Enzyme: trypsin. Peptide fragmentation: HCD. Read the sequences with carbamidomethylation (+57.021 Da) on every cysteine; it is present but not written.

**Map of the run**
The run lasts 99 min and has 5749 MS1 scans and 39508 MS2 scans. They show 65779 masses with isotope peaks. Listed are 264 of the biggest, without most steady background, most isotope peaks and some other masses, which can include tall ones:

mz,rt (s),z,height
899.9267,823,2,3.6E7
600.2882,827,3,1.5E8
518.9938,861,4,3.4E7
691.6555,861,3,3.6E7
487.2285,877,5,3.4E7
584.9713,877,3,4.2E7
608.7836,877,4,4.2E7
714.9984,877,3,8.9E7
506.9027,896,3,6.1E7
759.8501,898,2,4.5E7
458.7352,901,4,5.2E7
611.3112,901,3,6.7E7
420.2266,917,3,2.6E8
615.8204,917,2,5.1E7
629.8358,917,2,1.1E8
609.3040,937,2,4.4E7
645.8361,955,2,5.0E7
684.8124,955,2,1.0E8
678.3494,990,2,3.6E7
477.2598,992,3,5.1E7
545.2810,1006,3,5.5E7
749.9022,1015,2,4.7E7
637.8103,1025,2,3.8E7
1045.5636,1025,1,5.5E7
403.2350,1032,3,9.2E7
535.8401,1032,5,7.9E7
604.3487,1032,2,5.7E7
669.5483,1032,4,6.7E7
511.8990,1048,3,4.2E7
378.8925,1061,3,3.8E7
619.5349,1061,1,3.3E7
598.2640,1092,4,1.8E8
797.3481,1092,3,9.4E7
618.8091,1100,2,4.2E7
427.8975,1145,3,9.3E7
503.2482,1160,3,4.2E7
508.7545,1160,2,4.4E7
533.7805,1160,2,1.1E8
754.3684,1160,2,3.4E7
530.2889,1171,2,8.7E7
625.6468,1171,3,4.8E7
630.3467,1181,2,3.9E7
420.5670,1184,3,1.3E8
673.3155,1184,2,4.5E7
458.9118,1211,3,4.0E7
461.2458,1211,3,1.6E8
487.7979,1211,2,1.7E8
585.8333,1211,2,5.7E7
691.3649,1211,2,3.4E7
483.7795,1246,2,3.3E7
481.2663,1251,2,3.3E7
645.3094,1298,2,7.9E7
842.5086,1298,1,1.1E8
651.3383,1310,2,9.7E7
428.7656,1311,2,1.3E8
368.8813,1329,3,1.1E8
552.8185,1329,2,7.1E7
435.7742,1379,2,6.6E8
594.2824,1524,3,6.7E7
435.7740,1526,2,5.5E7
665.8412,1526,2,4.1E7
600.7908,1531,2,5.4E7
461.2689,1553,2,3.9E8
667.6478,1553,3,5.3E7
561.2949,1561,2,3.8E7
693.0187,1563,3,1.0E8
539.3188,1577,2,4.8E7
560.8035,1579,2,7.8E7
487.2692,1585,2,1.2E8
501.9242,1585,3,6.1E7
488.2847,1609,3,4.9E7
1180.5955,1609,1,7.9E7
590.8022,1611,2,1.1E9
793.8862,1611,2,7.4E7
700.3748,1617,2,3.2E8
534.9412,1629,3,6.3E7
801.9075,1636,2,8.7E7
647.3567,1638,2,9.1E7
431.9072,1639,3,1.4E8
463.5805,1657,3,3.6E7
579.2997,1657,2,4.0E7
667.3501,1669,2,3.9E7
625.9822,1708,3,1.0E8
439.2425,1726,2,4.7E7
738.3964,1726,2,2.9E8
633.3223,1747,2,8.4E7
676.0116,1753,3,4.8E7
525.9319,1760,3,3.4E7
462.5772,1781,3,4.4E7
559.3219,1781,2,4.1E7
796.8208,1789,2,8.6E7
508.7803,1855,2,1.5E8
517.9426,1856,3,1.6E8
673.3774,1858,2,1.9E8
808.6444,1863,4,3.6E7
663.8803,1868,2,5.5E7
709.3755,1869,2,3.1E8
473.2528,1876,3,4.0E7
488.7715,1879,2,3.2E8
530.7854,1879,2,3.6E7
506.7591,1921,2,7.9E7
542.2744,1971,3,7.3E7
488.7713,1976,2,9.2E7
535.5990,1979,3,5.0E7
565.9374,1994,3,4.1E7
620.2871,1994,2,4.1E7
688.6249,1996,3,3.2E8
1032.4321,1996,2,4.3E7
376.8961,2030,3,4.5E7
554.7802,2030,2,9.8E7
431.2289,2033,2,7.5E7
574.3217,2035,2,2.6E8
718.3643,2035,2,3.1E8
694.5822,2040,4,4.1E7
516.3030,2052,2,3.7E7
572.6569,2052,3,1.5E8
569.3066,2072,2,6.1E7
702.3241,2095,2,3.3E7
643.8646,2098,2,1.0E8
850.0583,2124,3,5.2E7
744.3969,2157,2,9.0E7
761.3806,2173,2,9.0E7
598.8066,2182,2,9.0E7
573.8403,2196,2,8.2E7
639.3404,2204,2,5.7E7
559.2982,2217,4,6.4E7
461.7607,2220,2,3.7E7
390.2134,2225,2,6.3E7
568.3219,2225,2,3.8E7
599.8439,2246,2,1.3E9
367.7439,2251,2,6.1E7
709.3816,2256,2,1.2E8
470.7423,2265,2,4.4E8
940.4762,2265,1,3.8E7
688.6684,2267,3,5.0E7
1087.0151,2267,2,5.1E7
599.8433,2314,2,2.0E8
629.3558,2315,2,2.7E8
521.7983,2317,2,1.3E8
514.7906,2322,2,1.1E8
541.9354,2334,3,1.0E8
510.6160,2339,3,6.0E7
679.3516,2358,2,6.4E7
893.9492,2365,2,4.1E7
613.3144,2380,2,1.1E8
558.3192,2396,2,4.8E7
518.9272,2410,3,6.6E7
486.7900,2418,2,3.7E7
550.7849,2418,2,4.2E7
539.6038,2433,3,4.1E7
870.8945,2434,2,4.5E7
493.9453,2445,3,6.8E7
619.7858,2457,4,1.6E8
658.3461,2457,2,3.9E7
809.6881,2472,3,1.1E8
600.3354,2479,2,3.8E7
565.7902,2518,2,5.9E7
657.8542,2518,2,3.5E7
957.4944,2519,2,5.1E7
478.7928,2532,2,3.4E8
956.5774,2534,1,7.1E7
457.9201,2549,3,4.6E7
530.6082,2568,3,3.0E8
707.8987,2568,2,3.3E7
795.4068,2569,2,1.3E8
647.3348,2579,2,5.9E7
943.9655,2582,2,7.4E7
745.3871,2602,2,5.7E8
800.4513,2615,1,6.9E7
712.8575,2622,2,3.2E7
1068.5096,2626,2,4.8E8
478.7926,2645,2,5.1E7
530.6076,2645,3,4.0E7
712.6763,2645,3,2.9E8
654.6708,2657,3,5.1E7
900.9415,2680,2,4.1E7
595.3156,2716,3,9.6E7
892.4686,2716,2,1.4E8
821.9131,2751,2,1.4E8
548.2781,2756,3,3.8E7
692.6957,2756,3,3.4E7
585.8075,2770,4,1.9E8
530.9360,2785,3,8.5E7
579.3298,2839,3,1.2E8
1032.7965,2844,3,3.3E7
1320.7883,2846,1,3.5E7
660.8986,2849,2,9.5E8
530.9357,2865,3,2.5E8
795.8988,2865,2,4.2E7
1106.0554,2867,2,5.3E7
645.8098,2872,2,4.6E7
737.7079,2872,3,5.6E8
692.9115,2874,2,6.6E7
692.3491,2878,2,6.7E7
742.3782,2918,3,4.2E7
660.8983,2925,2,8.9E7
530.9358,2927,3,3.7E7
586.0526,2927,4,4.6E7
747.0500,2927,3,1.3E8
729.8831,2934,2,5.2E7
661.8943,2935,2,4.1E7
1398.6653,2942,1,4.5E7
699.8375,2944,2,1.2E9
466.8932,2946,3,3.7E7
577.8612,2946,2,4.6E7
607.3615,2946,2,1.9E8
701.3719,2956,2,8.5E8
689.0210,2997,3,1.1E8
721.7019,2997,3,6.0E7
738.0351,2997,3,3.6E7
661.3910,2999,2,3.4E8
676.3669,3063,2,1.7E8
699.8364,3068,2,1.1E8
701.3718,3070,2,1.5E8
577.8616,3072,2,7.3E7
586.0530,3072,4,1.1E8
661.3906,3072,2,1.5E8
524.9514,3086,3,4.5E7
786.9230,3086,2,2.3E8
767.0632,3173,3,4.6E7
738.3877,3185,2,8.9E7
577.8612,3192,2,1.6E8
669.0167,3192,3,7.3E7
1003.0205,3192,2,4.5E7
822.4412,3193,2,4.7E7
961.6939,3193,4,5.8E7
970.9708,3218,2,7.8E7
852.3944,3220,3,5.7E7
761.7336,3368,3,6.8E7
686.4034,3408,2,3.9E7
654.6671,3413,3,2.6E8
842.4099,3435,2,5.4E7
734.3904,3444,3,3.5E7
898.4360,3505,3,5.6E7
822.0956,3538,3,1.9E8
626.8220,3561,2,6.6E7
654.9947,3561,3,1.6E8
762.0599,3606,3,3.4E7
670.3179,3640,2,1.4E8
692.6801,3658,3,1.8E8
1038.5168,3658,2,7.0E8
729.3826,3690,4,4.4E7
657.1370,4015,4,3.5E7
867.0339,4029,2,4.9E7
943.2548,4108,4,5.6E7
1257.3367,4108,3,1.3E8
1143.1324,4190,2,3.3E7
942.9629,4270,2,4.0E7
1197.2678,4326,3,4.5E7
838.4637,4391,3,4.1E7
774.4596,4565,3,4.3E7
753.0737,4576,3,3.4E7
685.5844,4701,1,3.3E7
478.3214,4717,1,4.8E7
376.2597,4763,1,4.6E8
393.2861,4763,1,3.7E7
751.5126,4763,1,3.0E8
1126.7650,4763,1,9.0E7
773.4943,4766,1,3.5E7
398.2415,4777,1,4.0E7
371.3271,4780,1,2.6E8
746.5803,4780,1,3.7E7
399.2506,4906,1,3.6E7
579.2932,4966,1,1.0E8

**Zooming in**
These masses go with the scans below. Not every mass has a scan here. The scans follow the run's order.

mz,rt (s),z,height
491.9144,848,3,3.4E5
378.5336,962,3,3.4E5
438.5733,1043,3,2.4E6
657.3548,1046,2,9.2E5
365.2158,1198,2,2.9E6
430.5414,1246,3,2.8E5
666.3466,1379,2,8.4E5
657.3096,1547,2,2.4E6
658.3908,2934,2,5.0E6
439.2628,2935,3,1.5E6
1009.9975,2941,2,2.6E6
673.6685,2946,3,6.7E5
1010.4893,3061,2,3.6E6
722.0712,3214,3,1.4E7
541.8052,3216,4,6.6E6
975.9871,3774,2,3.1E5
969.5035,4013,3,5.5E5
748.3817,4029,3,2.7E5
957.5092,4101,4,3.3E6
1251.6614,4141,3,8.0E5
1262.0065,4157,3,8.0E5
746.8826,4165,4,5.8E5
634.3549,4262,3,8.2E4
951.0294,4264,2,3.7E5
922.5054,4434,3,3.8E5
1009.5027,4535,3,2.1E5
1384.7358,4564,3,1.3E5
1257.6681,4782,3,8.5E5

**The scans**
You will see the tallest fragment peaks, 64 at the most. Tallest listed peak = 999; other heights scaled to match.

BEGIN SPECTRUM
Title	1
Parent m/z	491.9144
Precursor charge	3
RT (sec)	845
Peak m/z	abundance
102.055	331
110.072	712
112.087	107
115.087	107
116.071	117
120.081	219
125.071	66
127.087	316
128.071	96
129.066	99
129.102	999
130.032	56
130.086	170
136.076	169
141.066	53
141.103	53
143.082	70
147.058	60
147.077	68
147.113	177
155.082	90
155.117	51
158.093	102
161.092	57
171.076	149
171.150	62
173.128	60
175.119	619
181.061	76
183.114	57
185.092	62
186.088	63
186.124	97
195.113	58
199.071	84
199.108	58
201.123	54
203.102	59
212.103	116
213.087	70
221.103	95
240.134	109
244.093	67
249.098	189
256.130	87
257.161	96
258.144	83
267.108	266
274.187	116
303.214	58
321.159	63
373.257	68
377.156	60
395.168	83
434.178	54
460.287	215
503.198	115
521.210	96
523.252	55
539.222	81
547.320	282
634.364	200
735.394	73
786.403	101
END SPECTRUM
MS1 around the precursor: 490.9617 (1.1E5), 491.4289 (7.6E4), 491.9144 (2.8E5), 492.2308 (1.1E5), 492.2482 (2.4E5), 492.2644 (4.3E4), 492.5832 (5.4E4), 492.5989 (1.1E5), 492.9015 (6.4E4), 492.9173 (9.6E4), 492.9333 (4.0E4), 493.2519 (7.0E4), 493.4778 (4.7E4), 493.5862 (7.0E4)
Interpreted peaks:
ion	m/z
a1	102.055
immonium H	110.072
immonium R-NH3	112.087
y1-NH3	158.093
internal SL-CO	173.128
y1	175.119
internal SL-H2O	183.114
internal QG	186.088
internal SL	201.123
internal GSL-H2O	240.134
b2-H2O	249.098
y2-NH3	257.161
internal GSL	258.144
b2	267.108
y2	274.187
y3	373.257
b3-H2O	377.156
b3	395.168
b4-H2O	434.178
y4	460.287
b5-H2O	521.210
b5	539.222
y5	547.320
y7	735.394
Possible identities: {"EHQGSLSTSSSVVR": 0.99}

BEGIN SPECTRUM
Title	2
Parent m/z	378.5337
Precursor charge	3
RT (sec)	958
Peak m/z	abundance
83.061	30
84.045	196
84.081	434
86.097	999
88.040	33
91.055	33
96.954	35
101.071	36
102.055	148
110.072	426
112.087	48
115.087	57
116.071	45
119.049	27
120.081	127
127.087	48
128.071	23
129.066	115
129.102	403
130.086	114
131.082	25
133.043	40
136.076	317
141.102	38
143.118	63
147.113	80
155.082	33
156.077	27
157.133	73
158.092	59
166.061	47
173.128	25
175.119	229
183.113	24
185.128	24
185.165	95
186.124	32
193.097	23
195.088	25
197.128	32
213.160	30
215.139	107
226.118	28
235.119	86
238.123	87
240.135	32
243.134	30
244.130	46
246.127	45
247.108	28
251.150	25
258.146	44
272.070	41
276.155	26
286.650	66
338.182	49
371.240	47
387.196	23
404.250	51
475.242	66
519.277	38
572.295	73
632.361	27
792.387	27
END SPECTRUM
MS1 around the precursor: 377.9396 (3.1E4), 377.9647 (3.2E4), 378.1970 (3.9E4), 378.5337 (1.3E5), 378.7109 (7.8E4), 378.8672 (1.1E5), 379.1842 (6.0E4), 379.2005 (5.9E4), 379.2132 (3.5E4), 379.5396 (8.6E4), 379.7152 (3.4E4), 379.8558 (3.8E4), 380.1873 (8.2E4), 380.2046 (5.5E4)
Interpreted peaks:
ion	m/z
immonium E-H2O	84.045
immonium K-NH3	84.081
immonium L/I	86.097
immonium D	88.040
immonium E	102.055
y1-H2O	129.102
y1-NH3	130.086
immonium C(cam)	133.043
y1	147.113
a2	185.165
b2	213.160
y2-H2O	258.146
y2	276.155
y3	404.250
y4	519.277
y5	632.361
y6	792.387
Possible identities: {"VLECLDKEK": 0.99}

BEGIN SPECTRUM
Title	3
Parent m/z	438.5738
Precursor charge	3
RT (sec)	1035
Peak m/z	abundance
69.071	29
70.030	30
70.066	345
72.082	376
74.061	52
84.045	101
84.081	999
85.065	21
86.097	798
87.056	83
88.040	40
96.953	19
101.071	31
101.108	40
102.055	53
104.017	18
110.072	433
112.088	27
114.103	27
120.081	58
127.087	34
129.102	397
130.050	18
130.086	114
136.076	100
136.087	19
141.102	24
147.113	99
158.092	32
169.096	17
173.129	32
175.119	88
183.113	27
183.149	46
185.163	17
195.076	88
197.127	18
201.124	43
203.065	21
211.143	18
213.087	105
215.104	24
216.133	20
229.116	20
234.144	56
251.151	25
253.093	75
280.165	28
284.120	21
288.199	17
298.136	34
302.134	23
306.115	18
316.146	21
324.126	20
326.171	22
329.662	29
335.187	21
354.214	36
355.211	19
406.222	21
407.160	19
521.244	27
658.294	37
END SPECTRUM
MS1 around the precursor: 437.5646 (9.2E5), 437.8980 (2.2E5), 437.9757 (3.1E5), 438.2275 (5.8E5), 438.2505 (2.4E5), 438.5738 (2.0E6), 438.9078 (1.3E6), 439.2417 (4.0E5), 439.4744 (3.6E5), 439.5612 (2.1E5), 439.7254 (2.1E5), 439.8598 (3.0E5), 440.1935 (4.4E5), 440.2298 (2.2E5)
Interpreted peaks:
ion	m/z
immonium V	72.082
y1++	74.061
immonium K-NH3	84.081
immonium L/I	86.097
immonium D	88.040
a1	101.108
immonium H	110.072
y1-H2O	129.102
y1-NH3	130.086
y1	147.113
b2-NH3	211.143
y2-H2O	216.133
y2	234.144
internal VDS	302.134
b3-NH3	326.171
y6++	329.662
y3	335.187
y4	406.222
Possible identities: {"KVDSLIHDATSK": 0.90}

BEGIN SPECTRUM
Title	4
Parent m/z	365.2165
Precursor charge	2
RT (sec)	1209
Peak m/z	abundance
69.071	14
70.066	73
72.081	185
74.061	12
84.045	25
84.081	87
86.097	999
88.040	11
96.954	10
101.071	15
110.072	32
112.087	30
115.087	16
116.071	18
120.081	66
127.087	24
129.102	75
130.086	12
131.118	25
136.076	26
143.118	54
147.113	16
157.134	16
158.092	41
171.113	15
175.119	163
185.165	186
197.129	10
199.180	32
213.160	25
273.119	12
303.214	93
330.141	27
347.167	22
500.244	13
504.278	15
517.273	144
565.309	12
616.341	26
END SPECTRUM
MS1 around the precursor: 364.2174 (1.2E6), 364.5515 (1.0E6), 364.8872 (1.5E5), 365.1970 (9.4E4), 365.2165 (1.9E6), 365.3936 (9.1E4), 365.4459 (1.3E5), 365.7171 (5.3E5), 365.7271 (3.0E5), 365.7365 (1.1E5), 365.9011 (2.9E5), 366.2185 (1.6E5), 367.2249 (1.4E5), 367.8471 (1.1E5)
Interpreted peaks:
ion	m/z
immonium V	72.081
immonium L/I	86.097
immonium D	88.040
immonium R-NH3	112.087
internal GL-CO	143.118
y1-NH3	158.092
internal GL	171.113
y1	175.119
a2	185.165
b2	213.160
y2-NH3	273.119
y3-NH3	330.141
y3	347.167
y5-NH3	500.244
y5	517.273
y6	616.341
Possible identities: {"LVGLGDR": 0.95}

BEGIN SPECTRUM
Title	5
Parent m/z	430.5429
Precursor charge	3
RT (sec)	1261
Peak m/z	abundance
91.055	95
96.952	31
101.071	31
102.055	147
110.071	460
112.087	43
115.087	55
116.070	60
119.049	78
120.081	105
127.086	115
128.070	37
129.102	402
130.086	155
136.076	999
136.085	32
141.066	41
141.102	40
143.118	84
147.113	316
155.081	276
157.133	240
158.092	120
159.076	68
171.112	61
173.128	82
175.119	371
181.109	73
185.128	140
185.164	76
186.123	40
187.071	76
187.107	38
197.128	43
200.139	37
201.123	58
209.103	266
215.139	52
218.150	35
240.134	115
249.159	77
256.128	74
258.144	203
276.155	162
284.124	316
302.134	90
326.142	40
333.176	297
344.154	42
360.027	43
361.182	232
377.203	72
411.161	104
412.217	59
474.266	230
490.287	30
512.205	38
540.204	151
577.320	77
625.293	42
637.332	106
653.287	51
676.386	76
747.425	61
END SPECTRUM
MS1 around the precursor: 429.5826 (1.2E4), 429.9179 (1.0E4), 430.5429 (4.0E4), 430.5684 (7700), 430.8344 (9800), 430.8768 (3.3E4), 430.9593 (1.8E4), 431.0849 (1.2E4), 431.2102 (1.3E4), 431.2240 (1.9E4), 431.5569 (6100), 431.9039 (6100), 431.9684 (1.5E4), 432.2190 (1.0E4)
Interpreted peaks:
ion	m/z
immonium E	102.055
immonium H	110.071
immonium R-NH3	112.087
immonium Y	136.076
y1-NH3	158.092
y1	175.119
a2	181.109
b2	209.103
y3-NH3	344.154
y3	361.182
b4	411.161
y4	474.266
b5	540.204
a6	625.293
y5	637.332
b6	653.287
Possible identities: {"HASDELYLGER": 0.90, "HASDEIYLGER": 0.05}
I/L variants: identical fragment masses.

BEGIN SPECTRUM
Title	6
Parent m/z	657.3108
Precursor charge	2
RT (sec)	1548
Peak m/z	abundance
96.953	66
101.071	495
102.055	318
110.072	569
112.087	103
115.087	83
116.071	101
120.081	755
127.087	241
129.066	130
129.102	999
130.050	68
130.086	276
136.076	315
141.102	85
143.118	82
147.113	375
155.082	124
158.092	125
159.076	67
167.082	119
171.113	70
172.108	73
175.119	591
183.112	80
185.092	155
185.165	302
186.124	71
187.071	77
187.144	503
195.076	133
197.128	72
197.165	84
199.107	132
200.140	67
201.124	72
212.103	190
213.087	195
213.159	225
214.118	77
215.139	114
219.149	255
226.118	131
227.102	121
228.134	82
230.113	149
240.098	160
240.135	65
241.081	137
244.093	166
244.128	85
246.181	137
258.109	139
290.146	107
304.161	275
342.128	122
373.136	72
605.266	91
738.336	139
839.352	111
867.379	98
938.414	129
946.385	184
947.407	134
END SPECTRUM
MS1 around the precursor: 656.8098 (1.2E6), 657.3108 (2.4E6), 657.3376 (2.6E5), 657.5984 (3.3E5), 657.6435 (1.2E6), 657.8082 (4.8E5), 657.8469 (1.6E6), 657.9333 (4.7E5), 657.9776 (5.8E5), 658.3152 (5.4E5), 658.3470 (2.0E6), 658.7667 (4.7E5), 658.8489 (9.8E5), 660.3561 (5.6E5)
Interpreted peaks:
ion	m/z
immonium Q	101.071
immonium E	102.055
immonium R-NH3	112.087
immonium F	120.081
y1-NH3	158.092
y1	175.119
a2	219.149
y7	738.336
y8	867.379
y9	938.414
Possible identities: {"FVQAEGGFACAR via the M+1 peak": 0.70, "something else": 0.30}

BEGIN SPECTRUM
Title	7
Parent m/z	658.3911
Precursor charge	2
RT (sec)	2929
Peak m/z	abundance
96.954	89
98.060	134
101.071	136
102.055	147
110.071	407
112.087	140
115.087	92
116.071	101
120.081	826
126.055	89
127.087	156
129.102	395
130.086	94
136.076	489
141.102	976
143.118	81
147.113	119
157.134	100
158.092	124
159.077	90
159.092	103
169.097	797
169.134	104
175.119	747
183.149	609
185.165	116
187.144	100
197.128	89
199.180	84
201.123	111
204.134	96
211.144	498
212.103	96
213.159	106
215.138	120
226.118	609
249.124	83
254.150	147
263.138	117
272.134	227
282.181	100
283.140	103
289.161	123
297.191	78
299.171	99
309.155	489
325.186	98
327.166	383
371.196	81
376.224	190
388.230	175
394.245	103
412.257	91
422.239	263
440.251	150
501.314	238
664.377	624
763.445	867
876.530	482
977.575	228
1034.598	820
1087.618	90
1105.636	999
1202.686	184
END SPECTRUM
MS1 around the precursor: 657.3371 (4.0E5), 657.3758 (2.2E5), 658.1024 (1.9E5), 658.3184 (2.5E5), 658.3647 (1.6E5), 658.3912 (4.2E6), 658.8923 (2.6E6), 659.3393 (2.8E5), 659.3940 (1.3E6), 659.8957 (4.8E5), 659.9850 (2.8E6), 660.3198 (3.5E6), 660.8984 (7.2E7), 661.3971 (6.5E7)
Interpreted peaks:
ion	m/z
immonium R-NH3	112.087
immonium Y	136.076
internal PA-CO	141.102
y1-NH3	158.092
internal GT	159.077
internal PA	169.097
y1	175.119
a2	183.149
internal IV-CO	185.165
internal TI-CO	187.144
internal TI-H2O	197.128
b2	211.144
internal IV	213.159
internal TI	215.138
internal PAG	226.118
internal VY	263.138
y2-NH3	272.134
b3	282.181
y2	289.161
internal PAGT	327.166
internal IVY	376.224
y3	388.230
a5	412.257
b5-H2O	422.239
b5	440.251
y4	501.314
y5	664.377
y6	763.445
y7	876.530
y8	977.575
y9	1034.598
y10-H2O	1087.618
y10	1105.636
y11	1202.686
Possible identities: {"LPAGTIVYLVNR": 0.99}

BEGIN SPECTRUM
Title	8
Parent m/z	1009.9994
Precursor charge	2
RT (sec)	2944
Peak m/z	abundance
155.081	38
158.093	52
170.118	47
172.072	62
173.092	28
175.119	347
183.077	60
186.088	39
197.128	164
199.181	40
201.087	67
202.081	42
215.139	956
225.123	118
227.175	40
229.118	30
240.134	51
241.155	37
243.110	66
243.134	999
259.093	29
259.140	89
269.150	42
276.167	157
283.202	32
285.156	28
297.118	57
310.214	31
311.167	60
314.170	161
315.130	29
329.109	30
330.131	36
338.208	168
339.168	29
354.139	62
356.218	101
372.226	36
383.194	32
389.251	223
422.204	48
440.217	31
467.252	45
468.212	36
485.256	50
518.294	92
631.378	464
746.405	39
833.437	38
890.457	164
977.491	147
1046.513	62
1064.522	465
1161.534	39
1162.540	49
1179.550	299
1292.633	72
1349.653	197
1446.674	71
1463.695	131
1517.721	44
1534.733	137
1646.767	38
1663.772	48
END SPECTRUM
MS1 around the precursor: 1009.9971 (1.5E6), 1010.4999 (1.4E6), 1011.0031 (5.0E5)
Interpreted peaks:
ion	m/z
y1-NH3	158.093
internal NG	172.072
internal EA-CO	173.092
y1	175.119
internal EA-H2O	183.077
internal AN	186.088
internal IL-CO	199.181
internal EA	201.087
a2	215.139
b2-H2O	225.123
internal IL	227.175
internal LD	229.118
internal ANG	243.110
b2	243.134
y2-NH3	259.140
y2	276.167
internal NGL	285.156
internal EAN-H2O	297.118
internal LEA	314.170
internal EAN	315.130
b3-H2O	338.208
b3	356.218
y3-NH3	372.226
y3	389.251
b4-H2O	467.252
b4	485.256
y4	518.294
y5	631.378
y6	746.405
y7	833.437
y8	890.457
y9	977.491
y10-H2O	1046.513
y10	1064.522
y11-H2O	1161.534
y11-H2O isotope	1162.540
y11	1179.550
y12	1292.633
y13	1349.653
y14-NH3	1446.674
y14	1463.695
y15-NH3	1517.721
y15	1534.733
y16	1663.772
Possible identities: {"EILEANGLDSSGSDLEITR": 0.99}

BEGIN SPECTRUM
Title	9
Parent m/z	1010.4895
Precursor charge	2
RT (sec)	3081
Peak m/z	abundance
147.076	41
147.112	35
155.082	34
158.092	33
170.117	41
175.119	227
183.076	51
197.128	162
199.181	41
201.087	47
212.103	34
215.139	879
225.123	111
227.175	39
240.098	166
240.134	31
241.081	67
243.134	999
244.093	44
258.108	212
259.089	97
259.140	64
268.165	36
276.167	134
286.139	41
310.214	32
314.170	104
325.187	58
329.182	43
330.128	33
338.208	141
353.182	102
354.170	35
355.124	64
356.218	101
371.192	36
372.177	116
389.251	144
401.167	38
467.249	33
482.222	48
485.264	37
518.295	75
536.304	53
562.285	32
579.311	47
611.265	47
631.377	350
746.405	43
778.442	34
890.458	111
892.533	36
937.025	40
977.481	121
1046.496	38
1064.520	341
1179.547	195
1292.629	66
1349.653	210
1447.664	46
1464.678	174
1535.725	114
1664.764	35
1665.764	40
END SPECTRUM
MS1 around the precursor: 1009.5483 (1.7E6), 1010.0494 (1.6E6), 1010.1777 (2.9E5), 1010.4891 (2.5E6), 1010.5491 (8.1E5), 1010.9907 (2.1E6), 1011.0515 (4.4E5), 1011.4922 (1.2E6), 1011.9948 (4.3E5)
Relative to scan 8, this peptide measures about 0.98 Da heavier. Shared peaks include scan 8's y5, y6, y8, y9, y10, y11, y12 and y13. Moved by the same mass: that scan's y14 to 1464.678, y15 to 1535.725, y16 to 1664.764.
Interpreted peaks:
ion	m/z
y1-NH3	158.092
y1	175.119
internal EA-H2O	183.076
internal IL-CO	199.181
internal EA	201.087
a2	215.139
b2-H2O	225.123
internal IL	227.175
b2	243.134
internal AN[+0.9840]G	244.093
y2-NH3	259.140
y2	276.167
internal N[+0.9840]GL	286.139
internal LEA	314.170
b3-H2O	338.208
b3	356.218
y3	389.251
internal N[+0.9840]GLD	401.167
b4-H2O	467.249
b4	485.264
y4	518.295
y5	631.377
y6	746.405
y8	890.458
y9	977.481
y10	1064.520
y11	1179.547
y12	1292.629
y13	1349.653
y14-NH3	1447.664
y14	1464.678
y15	1535.725
y16	1664.764
y16 isotope	1665.764
Possible identities: {"EILEAN[+0.9840]GLDSSGSDLEITR": 0.99}

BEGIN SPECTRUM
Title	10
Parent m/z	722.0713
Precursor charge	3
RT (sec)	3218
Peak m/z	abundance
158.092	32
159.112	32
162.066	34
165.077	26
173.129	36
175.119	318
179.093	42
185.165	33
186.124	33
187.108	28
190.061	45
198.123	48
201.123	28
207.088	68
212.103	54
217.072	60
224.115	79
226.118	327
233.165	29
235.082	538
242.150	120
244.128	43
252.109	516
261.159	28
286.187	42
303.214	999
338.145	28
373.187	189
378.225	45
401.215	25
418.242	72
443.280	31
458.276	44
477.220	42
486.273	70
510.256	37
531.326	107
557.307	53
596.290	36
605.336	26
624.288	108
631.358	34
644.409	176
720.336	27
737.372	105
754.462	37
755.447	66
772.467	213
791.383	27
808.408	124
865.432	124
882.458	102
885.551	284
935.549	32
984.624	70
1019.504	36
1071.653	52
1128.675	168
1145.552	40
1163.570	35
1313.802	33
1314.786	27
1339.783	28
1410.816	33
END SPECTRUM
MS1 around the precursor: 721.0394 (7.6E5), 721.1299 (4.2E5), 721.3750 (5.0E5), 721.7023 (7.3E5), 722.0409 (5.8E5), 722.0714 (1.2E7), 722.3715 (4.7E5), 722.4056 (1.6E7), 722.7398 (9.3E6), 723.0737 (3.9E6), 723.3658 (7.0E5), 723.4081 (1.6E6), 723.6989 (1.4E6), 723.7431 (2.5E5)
Interpreted peaks:
ion	m/z
y1-NH3	158.092
internal SV-CO	159.112
y1	175.119
internal SV	187.108
internal PQ-CO	198.123
a2	224.115
internal PQ	226.118
internal FL-CO	233.165
b2-NH3	235.082
internal LQ	242.150
internal DK	244.128
b2	252.109
internal FL	261.159
y2-NH3	286.187
y2	303.214
internal PQF	373.187
y6-NH3++	378.225
y3-NH3	401.215
y3	418.242
y7++	443.280
b4	477.220
internal PQFL	486.273
b9-NH3++	510.256
y4	531.326
internal PQFLA	557.307
a5	596.290
b5	624.288
y5	644.409
b6	737.372
y6-H2O	754.462
y6-NH3	755.447
y6	772.467
b7-NH3	791.383
b7	808.408
b8	865.432
y7	885.551
y8	984.624
b9-NH3	1019.504
y9	1071.653
y10	1128.675
y13-NH3	1410.816
Possible identities: {"NHPQFLAGK[+43.0058]GSVLQILDKR": 0.90}

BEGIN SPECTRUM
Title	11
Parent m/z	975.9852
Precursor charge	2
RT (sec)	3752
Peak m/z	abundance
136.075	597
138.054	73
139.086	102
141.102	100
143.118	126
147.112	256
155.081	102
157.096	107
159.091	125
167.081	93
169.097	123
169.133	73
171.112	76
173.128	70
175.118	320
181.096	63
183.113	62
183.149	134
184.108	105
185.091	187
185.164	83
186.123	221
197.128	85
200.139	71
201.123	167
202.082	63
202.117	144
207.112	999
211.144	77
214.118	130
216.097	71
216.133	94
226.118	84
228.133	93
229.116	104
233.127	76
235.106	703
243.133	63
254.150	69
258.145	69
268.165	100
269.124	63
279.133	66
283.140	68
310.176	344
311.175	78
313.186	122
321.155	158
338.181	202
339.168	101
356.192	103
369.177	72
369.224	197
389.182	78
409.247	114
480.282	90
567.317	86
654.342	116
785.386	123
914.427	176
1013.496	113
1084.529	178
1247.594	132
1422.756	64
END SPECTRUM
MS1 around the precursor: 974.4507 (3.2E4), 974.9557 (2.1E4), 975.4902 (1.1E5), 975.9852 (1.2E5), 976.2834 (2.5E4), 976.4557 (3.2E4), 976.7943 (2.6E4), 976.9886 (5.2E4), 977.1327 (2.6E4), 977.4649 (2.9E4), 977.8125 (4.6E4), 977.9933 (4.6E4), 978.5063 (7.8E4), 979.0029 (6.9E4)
Interpreted peaks: nothing assigned
Possible identities: unknown

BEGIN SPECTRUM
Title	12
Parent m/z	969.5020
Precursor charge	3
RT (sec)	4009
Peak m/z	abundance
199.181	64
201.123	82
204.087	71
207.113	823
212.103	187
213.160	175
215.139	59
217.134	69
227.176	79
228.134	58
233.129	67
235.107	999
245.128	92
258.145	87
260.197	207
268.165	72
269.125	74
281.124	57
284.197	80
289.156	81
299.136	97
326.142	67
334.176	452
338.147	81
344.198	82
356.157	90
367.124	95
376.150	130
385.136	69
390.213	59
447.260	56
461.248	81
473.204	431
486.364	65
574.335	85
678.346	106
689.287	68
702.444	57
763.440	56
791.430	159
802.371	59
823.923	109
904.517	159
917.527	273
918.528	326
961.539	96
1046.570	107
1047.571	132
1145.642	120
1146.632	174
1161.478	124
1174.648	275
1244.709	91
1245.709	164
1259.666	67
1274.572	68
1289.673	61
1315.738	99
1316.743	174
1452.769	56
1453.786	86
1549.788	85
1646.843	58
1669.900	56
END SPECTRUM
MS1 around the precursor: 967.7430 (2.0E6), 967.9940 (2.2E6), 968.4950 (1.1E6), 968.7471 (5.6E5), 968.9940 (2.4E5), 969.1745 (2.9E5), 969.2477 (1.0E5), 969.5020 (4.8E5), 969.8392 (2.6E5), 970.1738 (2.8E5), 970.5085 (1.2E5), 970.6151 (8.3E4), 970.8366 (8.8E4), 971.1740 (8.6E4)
Interpreted peaks:
ion	m/z
y2	260.197
y4	486.364
b6	678.346
y6	702.444
a7	763.440
b7	791.430
y14++	823.923
b8	904.517
b9	961.539
y10	1174.648
b12	1259.666
y11	1289.673
b14	1453.786
y13	1549.788
y14	1646.843
Possible identities: {"KYESGLLLGPNSPPYDPNNFTDLILK via the M+1 peak": 0.85, "something else": 0.15}

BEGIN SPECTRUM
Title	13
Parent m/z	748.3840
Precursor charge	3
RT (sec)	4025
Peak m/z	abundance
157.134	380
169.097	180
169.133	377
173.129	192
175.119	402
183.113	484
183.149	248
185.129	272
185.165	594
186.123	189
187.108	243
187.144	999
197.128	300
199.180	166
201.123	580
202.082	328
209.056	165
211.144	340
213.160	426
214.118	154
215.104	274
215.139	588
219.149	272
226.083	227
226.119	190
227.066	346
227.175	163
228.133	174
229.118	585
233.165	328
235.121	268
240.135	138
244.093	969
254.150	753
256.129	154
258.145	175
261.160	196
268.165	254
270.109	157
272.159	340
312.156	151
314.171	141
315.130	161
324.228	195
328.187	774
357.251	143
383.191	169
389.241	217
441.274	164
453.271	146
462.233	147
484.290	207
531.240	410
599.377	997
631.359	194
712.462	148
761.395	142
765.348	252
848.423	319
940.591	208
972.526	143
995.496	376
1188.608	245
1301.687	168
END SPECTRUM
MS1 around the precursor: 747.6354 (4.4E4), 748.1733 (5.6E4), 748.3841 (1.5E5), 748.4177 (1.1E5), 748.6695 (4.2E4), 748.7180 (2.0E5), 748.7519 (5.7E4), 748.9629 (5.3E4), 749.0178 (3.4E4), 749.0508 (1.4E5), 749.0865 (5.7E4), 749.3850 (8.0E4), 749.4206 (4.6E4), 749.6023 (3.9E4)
Interpreted peaks:
ion	m/z
b2-H2O	226.083
b2-NH3	227.066
b2	244.093
b3	315.130
y4	484.290
y5	631.359
y9	972.526
y11	1188.608
y12	1301.687
Possible identities: {"DQASNVDVLLTDANGVFHSIK": 0.90}

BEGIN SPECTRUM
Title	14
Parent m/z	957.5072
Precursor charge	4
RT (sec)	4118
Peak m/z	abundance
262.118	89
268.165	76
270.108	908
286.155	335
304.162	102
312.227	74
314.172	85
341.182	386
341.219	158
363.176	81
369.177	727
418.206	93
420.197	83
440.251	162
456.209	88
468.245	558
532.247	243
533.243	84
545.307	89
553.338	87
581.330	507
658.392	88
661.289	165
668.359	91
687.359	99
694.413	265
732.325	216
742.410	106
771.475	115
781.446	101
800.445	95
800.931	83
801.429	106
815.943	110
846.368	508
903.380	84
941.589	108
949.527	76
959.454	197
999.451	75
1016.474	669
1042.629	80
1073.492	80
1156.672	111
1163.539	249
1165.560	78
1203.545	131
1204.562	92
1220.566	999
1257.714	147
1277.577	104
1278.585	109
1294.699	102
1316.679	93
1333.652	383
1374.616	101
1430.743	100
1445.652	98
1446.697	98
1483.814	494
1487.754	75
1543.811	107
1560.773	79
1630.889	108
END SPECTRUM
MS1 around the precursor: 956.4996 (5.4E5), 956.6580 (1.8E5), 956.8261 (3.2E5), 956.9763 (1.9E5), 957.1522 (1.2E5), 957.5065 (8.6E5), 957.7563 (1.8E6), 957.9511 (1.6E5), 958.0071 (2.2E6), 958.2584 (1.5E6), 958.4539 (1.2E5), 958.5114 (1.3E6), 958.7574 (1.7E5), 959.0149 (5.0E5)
Interpreted peaks: nothing assigned
Possible identities: unassigned

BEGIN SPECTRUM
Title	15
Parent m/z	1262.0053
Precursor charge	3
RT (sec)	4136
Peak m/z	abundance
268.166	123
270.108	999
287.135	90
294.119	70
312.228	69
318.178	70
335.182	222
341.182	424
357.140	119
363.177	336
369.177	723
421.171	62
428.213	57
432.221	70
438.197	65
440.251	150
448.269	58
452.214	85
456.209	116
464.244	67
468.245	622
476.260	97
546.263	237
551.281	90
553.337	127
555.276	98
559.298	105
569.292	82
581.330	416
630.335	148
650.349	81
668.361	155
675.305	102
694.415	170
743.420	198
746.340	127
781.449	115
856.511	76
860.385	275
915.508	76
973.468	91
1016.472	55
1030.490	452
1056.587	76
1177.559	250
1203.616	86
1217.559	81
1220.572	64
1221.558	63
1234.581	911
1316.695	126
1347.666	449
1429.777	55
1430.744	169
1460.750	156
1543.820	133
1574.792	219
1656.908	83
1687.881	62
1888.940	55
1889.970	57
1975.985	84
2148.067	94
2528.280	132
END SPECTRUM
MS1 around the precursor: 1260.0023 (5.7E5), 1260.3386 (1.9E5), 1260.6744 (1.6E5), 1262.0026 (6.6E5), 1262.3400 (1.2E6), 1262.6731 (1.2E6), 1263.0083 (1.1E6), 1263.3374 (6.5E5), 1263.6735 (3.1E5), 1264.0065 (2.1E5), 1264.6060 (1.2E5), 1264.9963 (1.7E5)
Interpreted peaks:
ion	m/z
internal PVA	268.166
internal PGD	270.108
internal VVI	312.228
y2	318.178
internal SPGD	357.140
internal PAGH	363.177
internal PGDV	369.177
internal INAE	428.213
y3	432.221
b5-H2O	452.214
internal PGDVV	468.245
y4	546.263
b6-H2O	551.281
internal PVAITA	553.337
internal PAGHPV	559.298
b6	569.292
internal PGDVVI	581.330
b7-H2O	650.349
b7	668.361
y5	675.305
y6	746.340
b8	781.449
y7	860.385
y8	973.468
y9	1030.490
y10	1177.559
y11-NH3	1217.559
y11	1234.581
y12	1347.666
y13	1460.750
y14	1574.792
y15	1687.881
y17	1888.940
y18	1975.985
y20	2148.067
Possible identities: {"LSPGDVVIIPAGHPVAITASSNLNLLGFGINAENNE[+14.0157]R": 0.90}

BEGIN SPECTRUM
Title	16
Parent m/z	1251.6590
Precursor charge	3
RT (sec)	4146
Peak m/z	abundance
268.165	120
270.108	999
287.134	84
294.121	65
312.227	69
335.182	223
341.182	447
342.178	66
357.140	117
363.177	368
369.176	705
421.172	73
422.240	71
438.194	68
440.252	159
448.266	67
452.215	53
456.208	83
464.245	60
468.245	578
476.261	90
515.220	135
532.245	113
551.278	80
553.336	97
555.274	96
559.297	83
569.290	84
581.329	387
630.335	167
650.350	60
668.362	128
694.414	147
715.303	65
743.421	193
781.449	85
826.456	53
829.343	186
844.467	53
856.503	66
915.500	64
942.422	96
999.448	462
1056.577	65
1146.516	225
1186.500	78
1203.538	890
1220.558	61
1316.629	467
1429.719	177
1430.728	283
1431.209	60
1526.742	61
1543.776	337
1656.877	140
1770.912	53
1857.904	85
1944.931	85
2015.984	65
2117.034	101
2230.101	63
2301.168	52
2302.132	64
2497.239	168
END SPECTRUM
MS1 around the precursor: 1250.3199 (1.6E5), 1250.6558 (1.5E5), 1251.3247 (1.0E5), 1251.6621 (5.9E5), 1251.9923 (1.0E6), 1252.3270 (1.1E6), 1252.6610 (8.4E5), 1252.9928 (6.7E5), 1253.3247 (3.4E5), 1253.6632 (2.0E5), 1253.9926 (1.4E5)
Interpreted peaks: nothing assigned
Possible identities: unidentified

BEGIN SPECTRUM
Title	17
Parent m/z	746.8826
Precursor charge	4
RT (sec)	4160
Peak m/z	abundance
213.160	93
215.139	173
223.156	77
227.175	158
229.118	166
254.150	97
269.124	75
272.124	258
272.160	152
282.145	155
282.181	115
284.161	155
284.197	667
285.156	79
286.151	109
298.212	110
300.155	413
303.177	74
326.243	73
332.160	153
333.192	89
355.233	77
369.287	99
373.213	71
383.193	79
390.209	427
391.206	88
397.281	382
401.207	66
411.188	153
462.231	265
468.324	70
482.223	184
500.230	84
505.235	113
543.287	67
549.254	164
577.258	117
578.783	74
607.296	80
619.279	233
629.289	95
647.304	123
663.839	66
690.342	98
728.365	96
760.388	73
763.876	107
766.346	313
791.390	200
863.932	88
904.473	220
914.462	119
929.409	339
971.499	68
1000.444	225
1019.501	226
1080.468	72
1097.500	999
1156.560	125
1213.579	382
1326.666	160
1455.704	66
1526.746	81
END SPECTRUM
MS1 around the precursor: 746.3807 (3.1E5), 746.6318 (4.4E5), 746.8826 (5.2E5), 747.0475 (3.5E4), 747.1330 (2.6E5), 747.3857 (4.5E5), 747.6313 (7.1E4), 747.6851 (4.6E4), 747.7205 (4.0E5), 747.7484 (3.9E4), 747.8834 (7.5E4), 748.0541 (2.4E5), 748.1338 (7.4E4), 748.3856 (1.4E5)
Interpreted peaks:
ion	m/z
a2	215.139
internal NAV	285.156
y2-NH3	286.151
y2	303.177
internal PAY	332.160
y3	390.209
y4	505.235
y9++	549.254
y5	619.279
y6	766.346
y7	929.409
y8	1000.444
y9-NH3	1080.468
y9	1097.500
Possible identities: {"EIAEKFLGSTVENAVVTVPAYFNDSQR": 0.90}
Looks chimeric with: GEILTSLAELGHDLTLDEASR, 3+, precursor 747.39. Ions: b3 300.155, y4 462.231, y5 577.258, y6 690.342, y7 791.390, y8 904.473, y9 1019.501, y10 1156.560, y11 1213.579, y12 1326.666, y13 1455.704, y14 1526.746

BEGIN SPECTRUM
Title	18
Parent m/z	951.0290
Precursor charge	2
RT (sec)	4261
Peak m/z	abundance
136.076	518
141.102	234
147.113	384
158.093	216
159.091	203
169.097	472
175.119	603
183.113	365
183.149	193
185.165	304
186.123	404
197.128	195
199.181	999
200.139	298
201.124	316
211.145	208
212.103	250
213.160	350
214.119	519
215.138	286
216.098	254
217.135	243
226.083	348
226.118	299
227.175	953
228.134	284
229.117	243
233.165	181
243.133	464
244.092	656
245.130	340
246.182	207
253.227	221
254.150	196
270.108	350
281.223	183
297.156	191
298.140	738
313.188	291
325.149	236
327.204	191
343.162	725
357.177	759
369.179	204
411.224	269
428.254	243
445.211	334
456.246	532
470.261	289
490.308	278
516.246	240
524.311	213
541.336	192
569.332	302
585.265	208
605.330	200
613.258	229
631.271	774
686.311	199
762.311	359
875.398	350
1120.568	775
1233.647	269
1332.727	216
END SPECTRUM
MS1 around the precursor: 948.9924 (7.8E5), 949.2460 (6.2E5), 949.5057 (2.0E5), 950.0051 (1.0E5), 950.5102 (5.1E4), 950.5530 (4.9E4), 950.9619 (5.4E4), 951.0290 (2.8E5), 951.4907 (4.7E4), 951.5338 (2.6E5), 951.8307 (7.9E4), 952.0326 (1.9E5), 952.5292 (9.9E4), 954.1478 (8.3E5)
Interpreted peaks:
ion	m/z
y1	147.113
a2	199.181
b2	227.175
y2	246.182
internal PAE	298.140
internal NVV	313.188
internal ENV-H2O	325.149
internal ENV	343.162
internal LEN	357.177
internal LPAE	411.224
internal PAEF	445.211
internal LENV	456.246
b4	470.261
y4	490.308
internal PAEFA	516.246
a5	541.336
b5	569.332
y5	605.330
internal PAEFAD	631.271
y10	1120.568
y11	1233.647
y12	1332.727
Possible identities: {"ILENVVLPAEFADMLVK": 0.99}

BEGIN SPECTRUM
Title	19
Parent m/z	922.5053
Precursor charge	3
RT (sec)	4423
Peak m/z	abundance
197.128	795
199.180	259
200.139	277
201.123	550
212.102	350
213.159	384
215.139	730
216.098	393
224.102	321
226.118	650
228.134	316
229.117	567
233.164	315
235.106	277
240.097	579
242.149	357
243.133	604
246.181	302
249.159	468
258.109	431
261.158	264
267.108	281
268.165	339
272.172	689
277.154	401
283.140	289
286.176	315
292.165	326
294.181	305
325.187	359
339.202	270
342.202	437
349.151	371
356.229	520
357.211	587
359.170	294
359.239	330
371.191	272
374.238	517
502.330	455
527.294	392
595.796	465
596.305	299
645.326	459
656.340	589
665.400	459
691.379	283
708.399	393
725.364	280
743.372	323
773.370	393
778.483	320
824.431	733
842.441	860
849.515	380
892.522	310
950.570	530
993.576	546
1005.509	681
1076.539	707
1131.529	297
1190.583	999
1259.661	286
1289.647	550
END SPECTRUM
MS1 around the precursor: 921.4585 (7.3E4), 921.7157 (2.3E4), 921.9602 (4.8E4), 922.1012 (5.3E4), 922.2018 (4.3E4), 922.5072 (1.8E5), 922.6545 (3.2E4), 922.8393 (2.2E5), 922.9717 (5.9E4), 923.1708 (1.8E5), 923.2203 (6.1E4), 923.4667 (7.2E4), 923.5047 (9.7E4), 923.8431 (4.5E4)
Interpreted peaks: nothing assigned
Possible identities: unknown

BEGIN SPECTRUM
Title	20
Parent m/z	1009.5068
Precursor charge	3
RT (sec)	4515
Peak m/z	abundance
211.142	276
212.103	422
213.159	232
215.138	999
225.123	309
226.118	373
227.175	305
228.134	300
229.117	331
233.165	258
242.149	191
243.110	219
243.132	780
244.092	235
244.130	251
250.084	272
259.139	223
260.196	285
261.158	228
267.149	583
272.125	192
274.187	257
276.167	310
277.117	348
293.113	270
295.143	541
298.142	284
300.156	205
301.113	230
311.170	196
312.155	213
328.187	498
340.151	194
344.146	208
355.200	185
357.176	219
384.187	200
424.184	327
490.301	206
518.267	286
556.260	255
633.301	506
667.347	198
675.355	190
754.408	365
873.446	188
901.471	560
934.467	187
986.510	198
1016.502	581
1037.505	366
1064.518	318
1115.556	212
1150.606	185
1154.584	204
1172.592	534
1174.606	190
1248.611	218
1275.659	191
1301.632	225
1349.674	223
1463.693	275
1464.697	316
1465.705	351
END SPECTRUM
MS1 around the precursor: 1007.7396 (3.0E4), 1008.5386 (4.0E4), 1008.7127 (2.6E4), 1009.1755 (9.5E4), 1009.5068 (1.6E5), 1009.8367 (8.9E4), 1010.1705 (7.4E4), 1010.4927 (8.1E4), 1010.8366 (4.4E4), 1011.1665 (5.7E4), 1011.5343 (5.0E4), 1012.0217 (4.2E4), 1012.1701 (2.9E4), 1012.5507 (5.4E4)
Interpreted peaks:
ion	m/z
b2	215.138
y2-NH3	259.139
internal GVD	272.125
y2	276.167
y4	490.301
y6	754.408
y7	901.471
b10-H2O	986.510
y8	1016.502
y9	1115.556
y10-H2O	1154.584
y10	1172.592
y11	1301.632
y12	1464.697
y12 isotope	1465.705
Possible identities: {"TLSSTAQTTIEIDSLYEGVDFYTTITR via the M+1 peak": 0.90}

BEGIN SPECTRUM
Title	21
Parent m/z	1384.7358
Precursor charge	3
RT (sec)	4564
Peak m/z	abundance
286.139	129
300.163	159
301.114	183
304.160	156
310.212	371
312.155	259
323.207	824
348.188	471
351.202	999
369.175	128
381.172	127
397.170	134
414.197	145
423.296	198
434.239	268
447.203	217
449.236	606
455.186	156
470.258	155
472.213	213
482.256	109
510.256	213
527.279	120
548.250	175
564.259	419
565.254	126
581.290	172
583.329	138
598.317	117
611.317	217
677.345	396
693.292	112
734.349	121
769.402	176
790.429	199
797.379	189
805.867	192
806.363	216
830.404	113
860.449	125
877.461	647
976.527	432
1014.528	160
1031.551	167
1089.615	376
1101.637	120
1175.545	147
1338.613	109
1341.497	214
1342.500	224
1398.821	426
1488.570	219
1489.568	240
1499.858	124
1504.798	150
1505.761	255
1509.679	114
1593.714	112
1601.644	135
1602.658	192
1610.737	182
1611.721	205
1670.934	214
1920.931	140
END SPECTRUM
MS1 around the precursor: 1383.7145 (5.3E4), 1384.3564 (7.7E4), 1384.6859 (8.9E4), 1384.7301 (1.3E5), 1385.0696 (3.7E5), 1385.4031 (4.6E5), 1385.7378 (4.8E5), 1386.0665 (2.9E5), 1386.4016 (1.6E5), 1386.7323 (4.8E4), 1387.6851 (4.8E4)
Interpreted peaks:
ion	m/z
internal GDL	286.139
internal QGD	301.114
internal PLV	310.212
y3	348.188
internal PPGV	351.202
internal QGDL	414.197
internal PLVI	423.296
b3	434.239
internal PYW	447.203
y4	449.236
internal K[+43.0058]QGD	472.213
internal PYWT	548.250
y5	564.259
internal PPGVPY	611.317
y6	677.345
b6	734.349
y7	790.429
b7-NH3	830.404
y8	877.461
y9	976.527
b9-NH3	1014.528
b9	1031.551
y10	1089.615
y13	1398.821
y14	1499.858
y16	1670.934
Possible identities: {"YVK[+43.0058]QGDLIAIPPGVPYWTYNYGNTPLVIVSLLDTSNK": 0.40, "something else": 0.60}

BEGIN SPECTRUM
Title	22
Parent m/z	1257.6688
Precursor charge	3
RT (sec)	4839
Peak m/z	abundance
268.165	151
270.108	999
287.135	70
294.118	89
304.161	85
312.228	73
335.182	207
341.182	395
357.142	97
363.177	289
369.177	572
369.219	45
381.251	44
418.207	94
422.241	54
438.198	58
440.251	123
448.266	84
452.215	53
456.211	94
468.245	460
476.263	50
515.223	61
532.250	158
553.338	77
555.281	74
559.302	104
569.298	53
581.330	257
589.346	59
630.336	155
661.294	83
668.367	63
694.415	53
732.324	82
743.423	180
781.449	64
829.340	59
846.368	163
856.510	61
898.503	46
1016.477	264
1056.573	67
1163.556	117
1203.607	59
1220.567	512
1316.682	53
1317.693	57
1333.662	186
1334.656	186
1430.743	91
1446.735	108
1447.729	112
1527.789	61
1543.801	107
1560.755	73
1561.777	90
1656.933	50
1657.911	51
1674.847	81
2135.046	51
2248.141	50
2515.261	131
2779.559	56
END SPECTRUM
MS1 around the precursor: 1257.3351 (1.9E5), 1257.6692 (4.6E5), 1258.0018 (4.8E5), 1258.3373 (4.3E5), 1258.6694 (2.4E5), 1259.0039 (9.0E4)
Against scan 15, this peptide measures about 13.01 Da lighter. Shared peaks include scan 15's b6, b7 and b8. Shifted by that mass: that scan's y14 to 1561.777, y15 to 1674.847, y20 to 2135.046.
Interpreted peaks:
ion	m/z
internal PVA	268.165
internal PGD	270.108
y2-NH3	287.135
y2	304.161
internal VVI	312.228
internal SPGD	357.142
internal PAGH	363.177
internal PGDV	369.177
internal PVAI	381.251
y3	418.207
b5-H2O	452.215
internal PGDVV	468.245
y4-NH3	515.223
y4	532.250
internal PVAITA	553.338
internal PAGHPV	559.302
b6	569.298
internal PGDVVI	581.330
y5	661.294
b7	668.367
y6	732.324
b8	781.449
y7-NH3	829.340
y7	846.368
y9	1016.477
y10	1163.556
y11	1220.567
y25-H2O++	1317.693
y12	1333.662
y12 isotope	1334.656
y28-NH3++	1430.743
y13	1446.735
y13 isotope	1447.729
y30-NH3++	1543.801
y14	1561.777
y15	1674.847
y20	2135.046
y21	2248.141
y24	2515.261
Possible identities: {"LSPGDVVIIPAGHPVAITASSNLN[+0.9840]LLGFGINAENNER": 0.90}

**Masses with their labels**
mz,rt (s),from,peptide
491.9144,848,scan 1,EHQGSLSTSSSVVR
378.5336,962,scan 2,VLECLDKEK
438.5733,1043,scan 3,KVDSLIHDATSK
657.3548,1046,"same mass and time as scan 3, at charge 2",KVDSLIHDATSK
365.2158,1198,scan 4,LVGLGDR
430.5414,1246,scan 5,HASDELYLGER
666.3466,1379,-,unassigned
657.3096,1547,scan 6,FVQAEGGFACAR via the M+1 peak (uncertain)
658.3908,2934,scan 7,LPAGTIVYLVNR
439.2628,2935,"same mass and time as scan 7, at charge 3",LPAGTIVYLVNR
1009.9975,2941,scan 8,EILEANGLDSSGSDLEITR
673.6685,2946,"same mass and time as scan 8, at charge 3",EILEANGLDSSGSDLEITR
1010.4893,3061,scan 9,EILEAN[+0.9840]GLDSSGSDLEITR
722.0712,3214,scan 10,NHPQFLAGK[+43.0058]GSVLQILDKR
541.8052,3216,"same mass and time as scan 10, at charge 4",NHPQFLAGK[+43.0058]GSVLQILDKR
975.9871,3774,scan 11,unassigned
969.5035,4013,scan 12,KYESGLLLGPNSPPYDPNNFTDLILK via the M+1 peak
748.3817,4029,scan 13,DQASNVDVLLTDANGVFHSIK
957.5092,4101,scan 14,unassigned
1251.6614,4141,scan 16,unassigned
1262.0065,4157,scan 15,LSPGDVVIIPAGHPVAITASSNLNLLGFGINAENNE[+14.0157]R
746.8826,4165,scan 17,EIAEKFLGSTVENAVVTVPAYFNDSQR
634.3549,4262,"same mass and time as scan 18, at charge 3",ILENVVLPAEFADMLVK
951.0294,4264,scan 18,ILENVVLPAEFADMLVK
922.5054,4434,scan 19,unassigned
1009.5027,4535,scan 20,TLSSTAQTTIEIDSLYEGVDFYTTITR via the M+1 peak
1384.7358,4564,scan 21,YVK[+43.0058]QGDLIAIPPGVPYWTYNYGNTPLVIVSLLDTSNK (only a guess)
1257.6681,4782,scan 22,LSPGDVVIIPAGHPVAITASSNLN[+0.9840]LLGFGINAENNER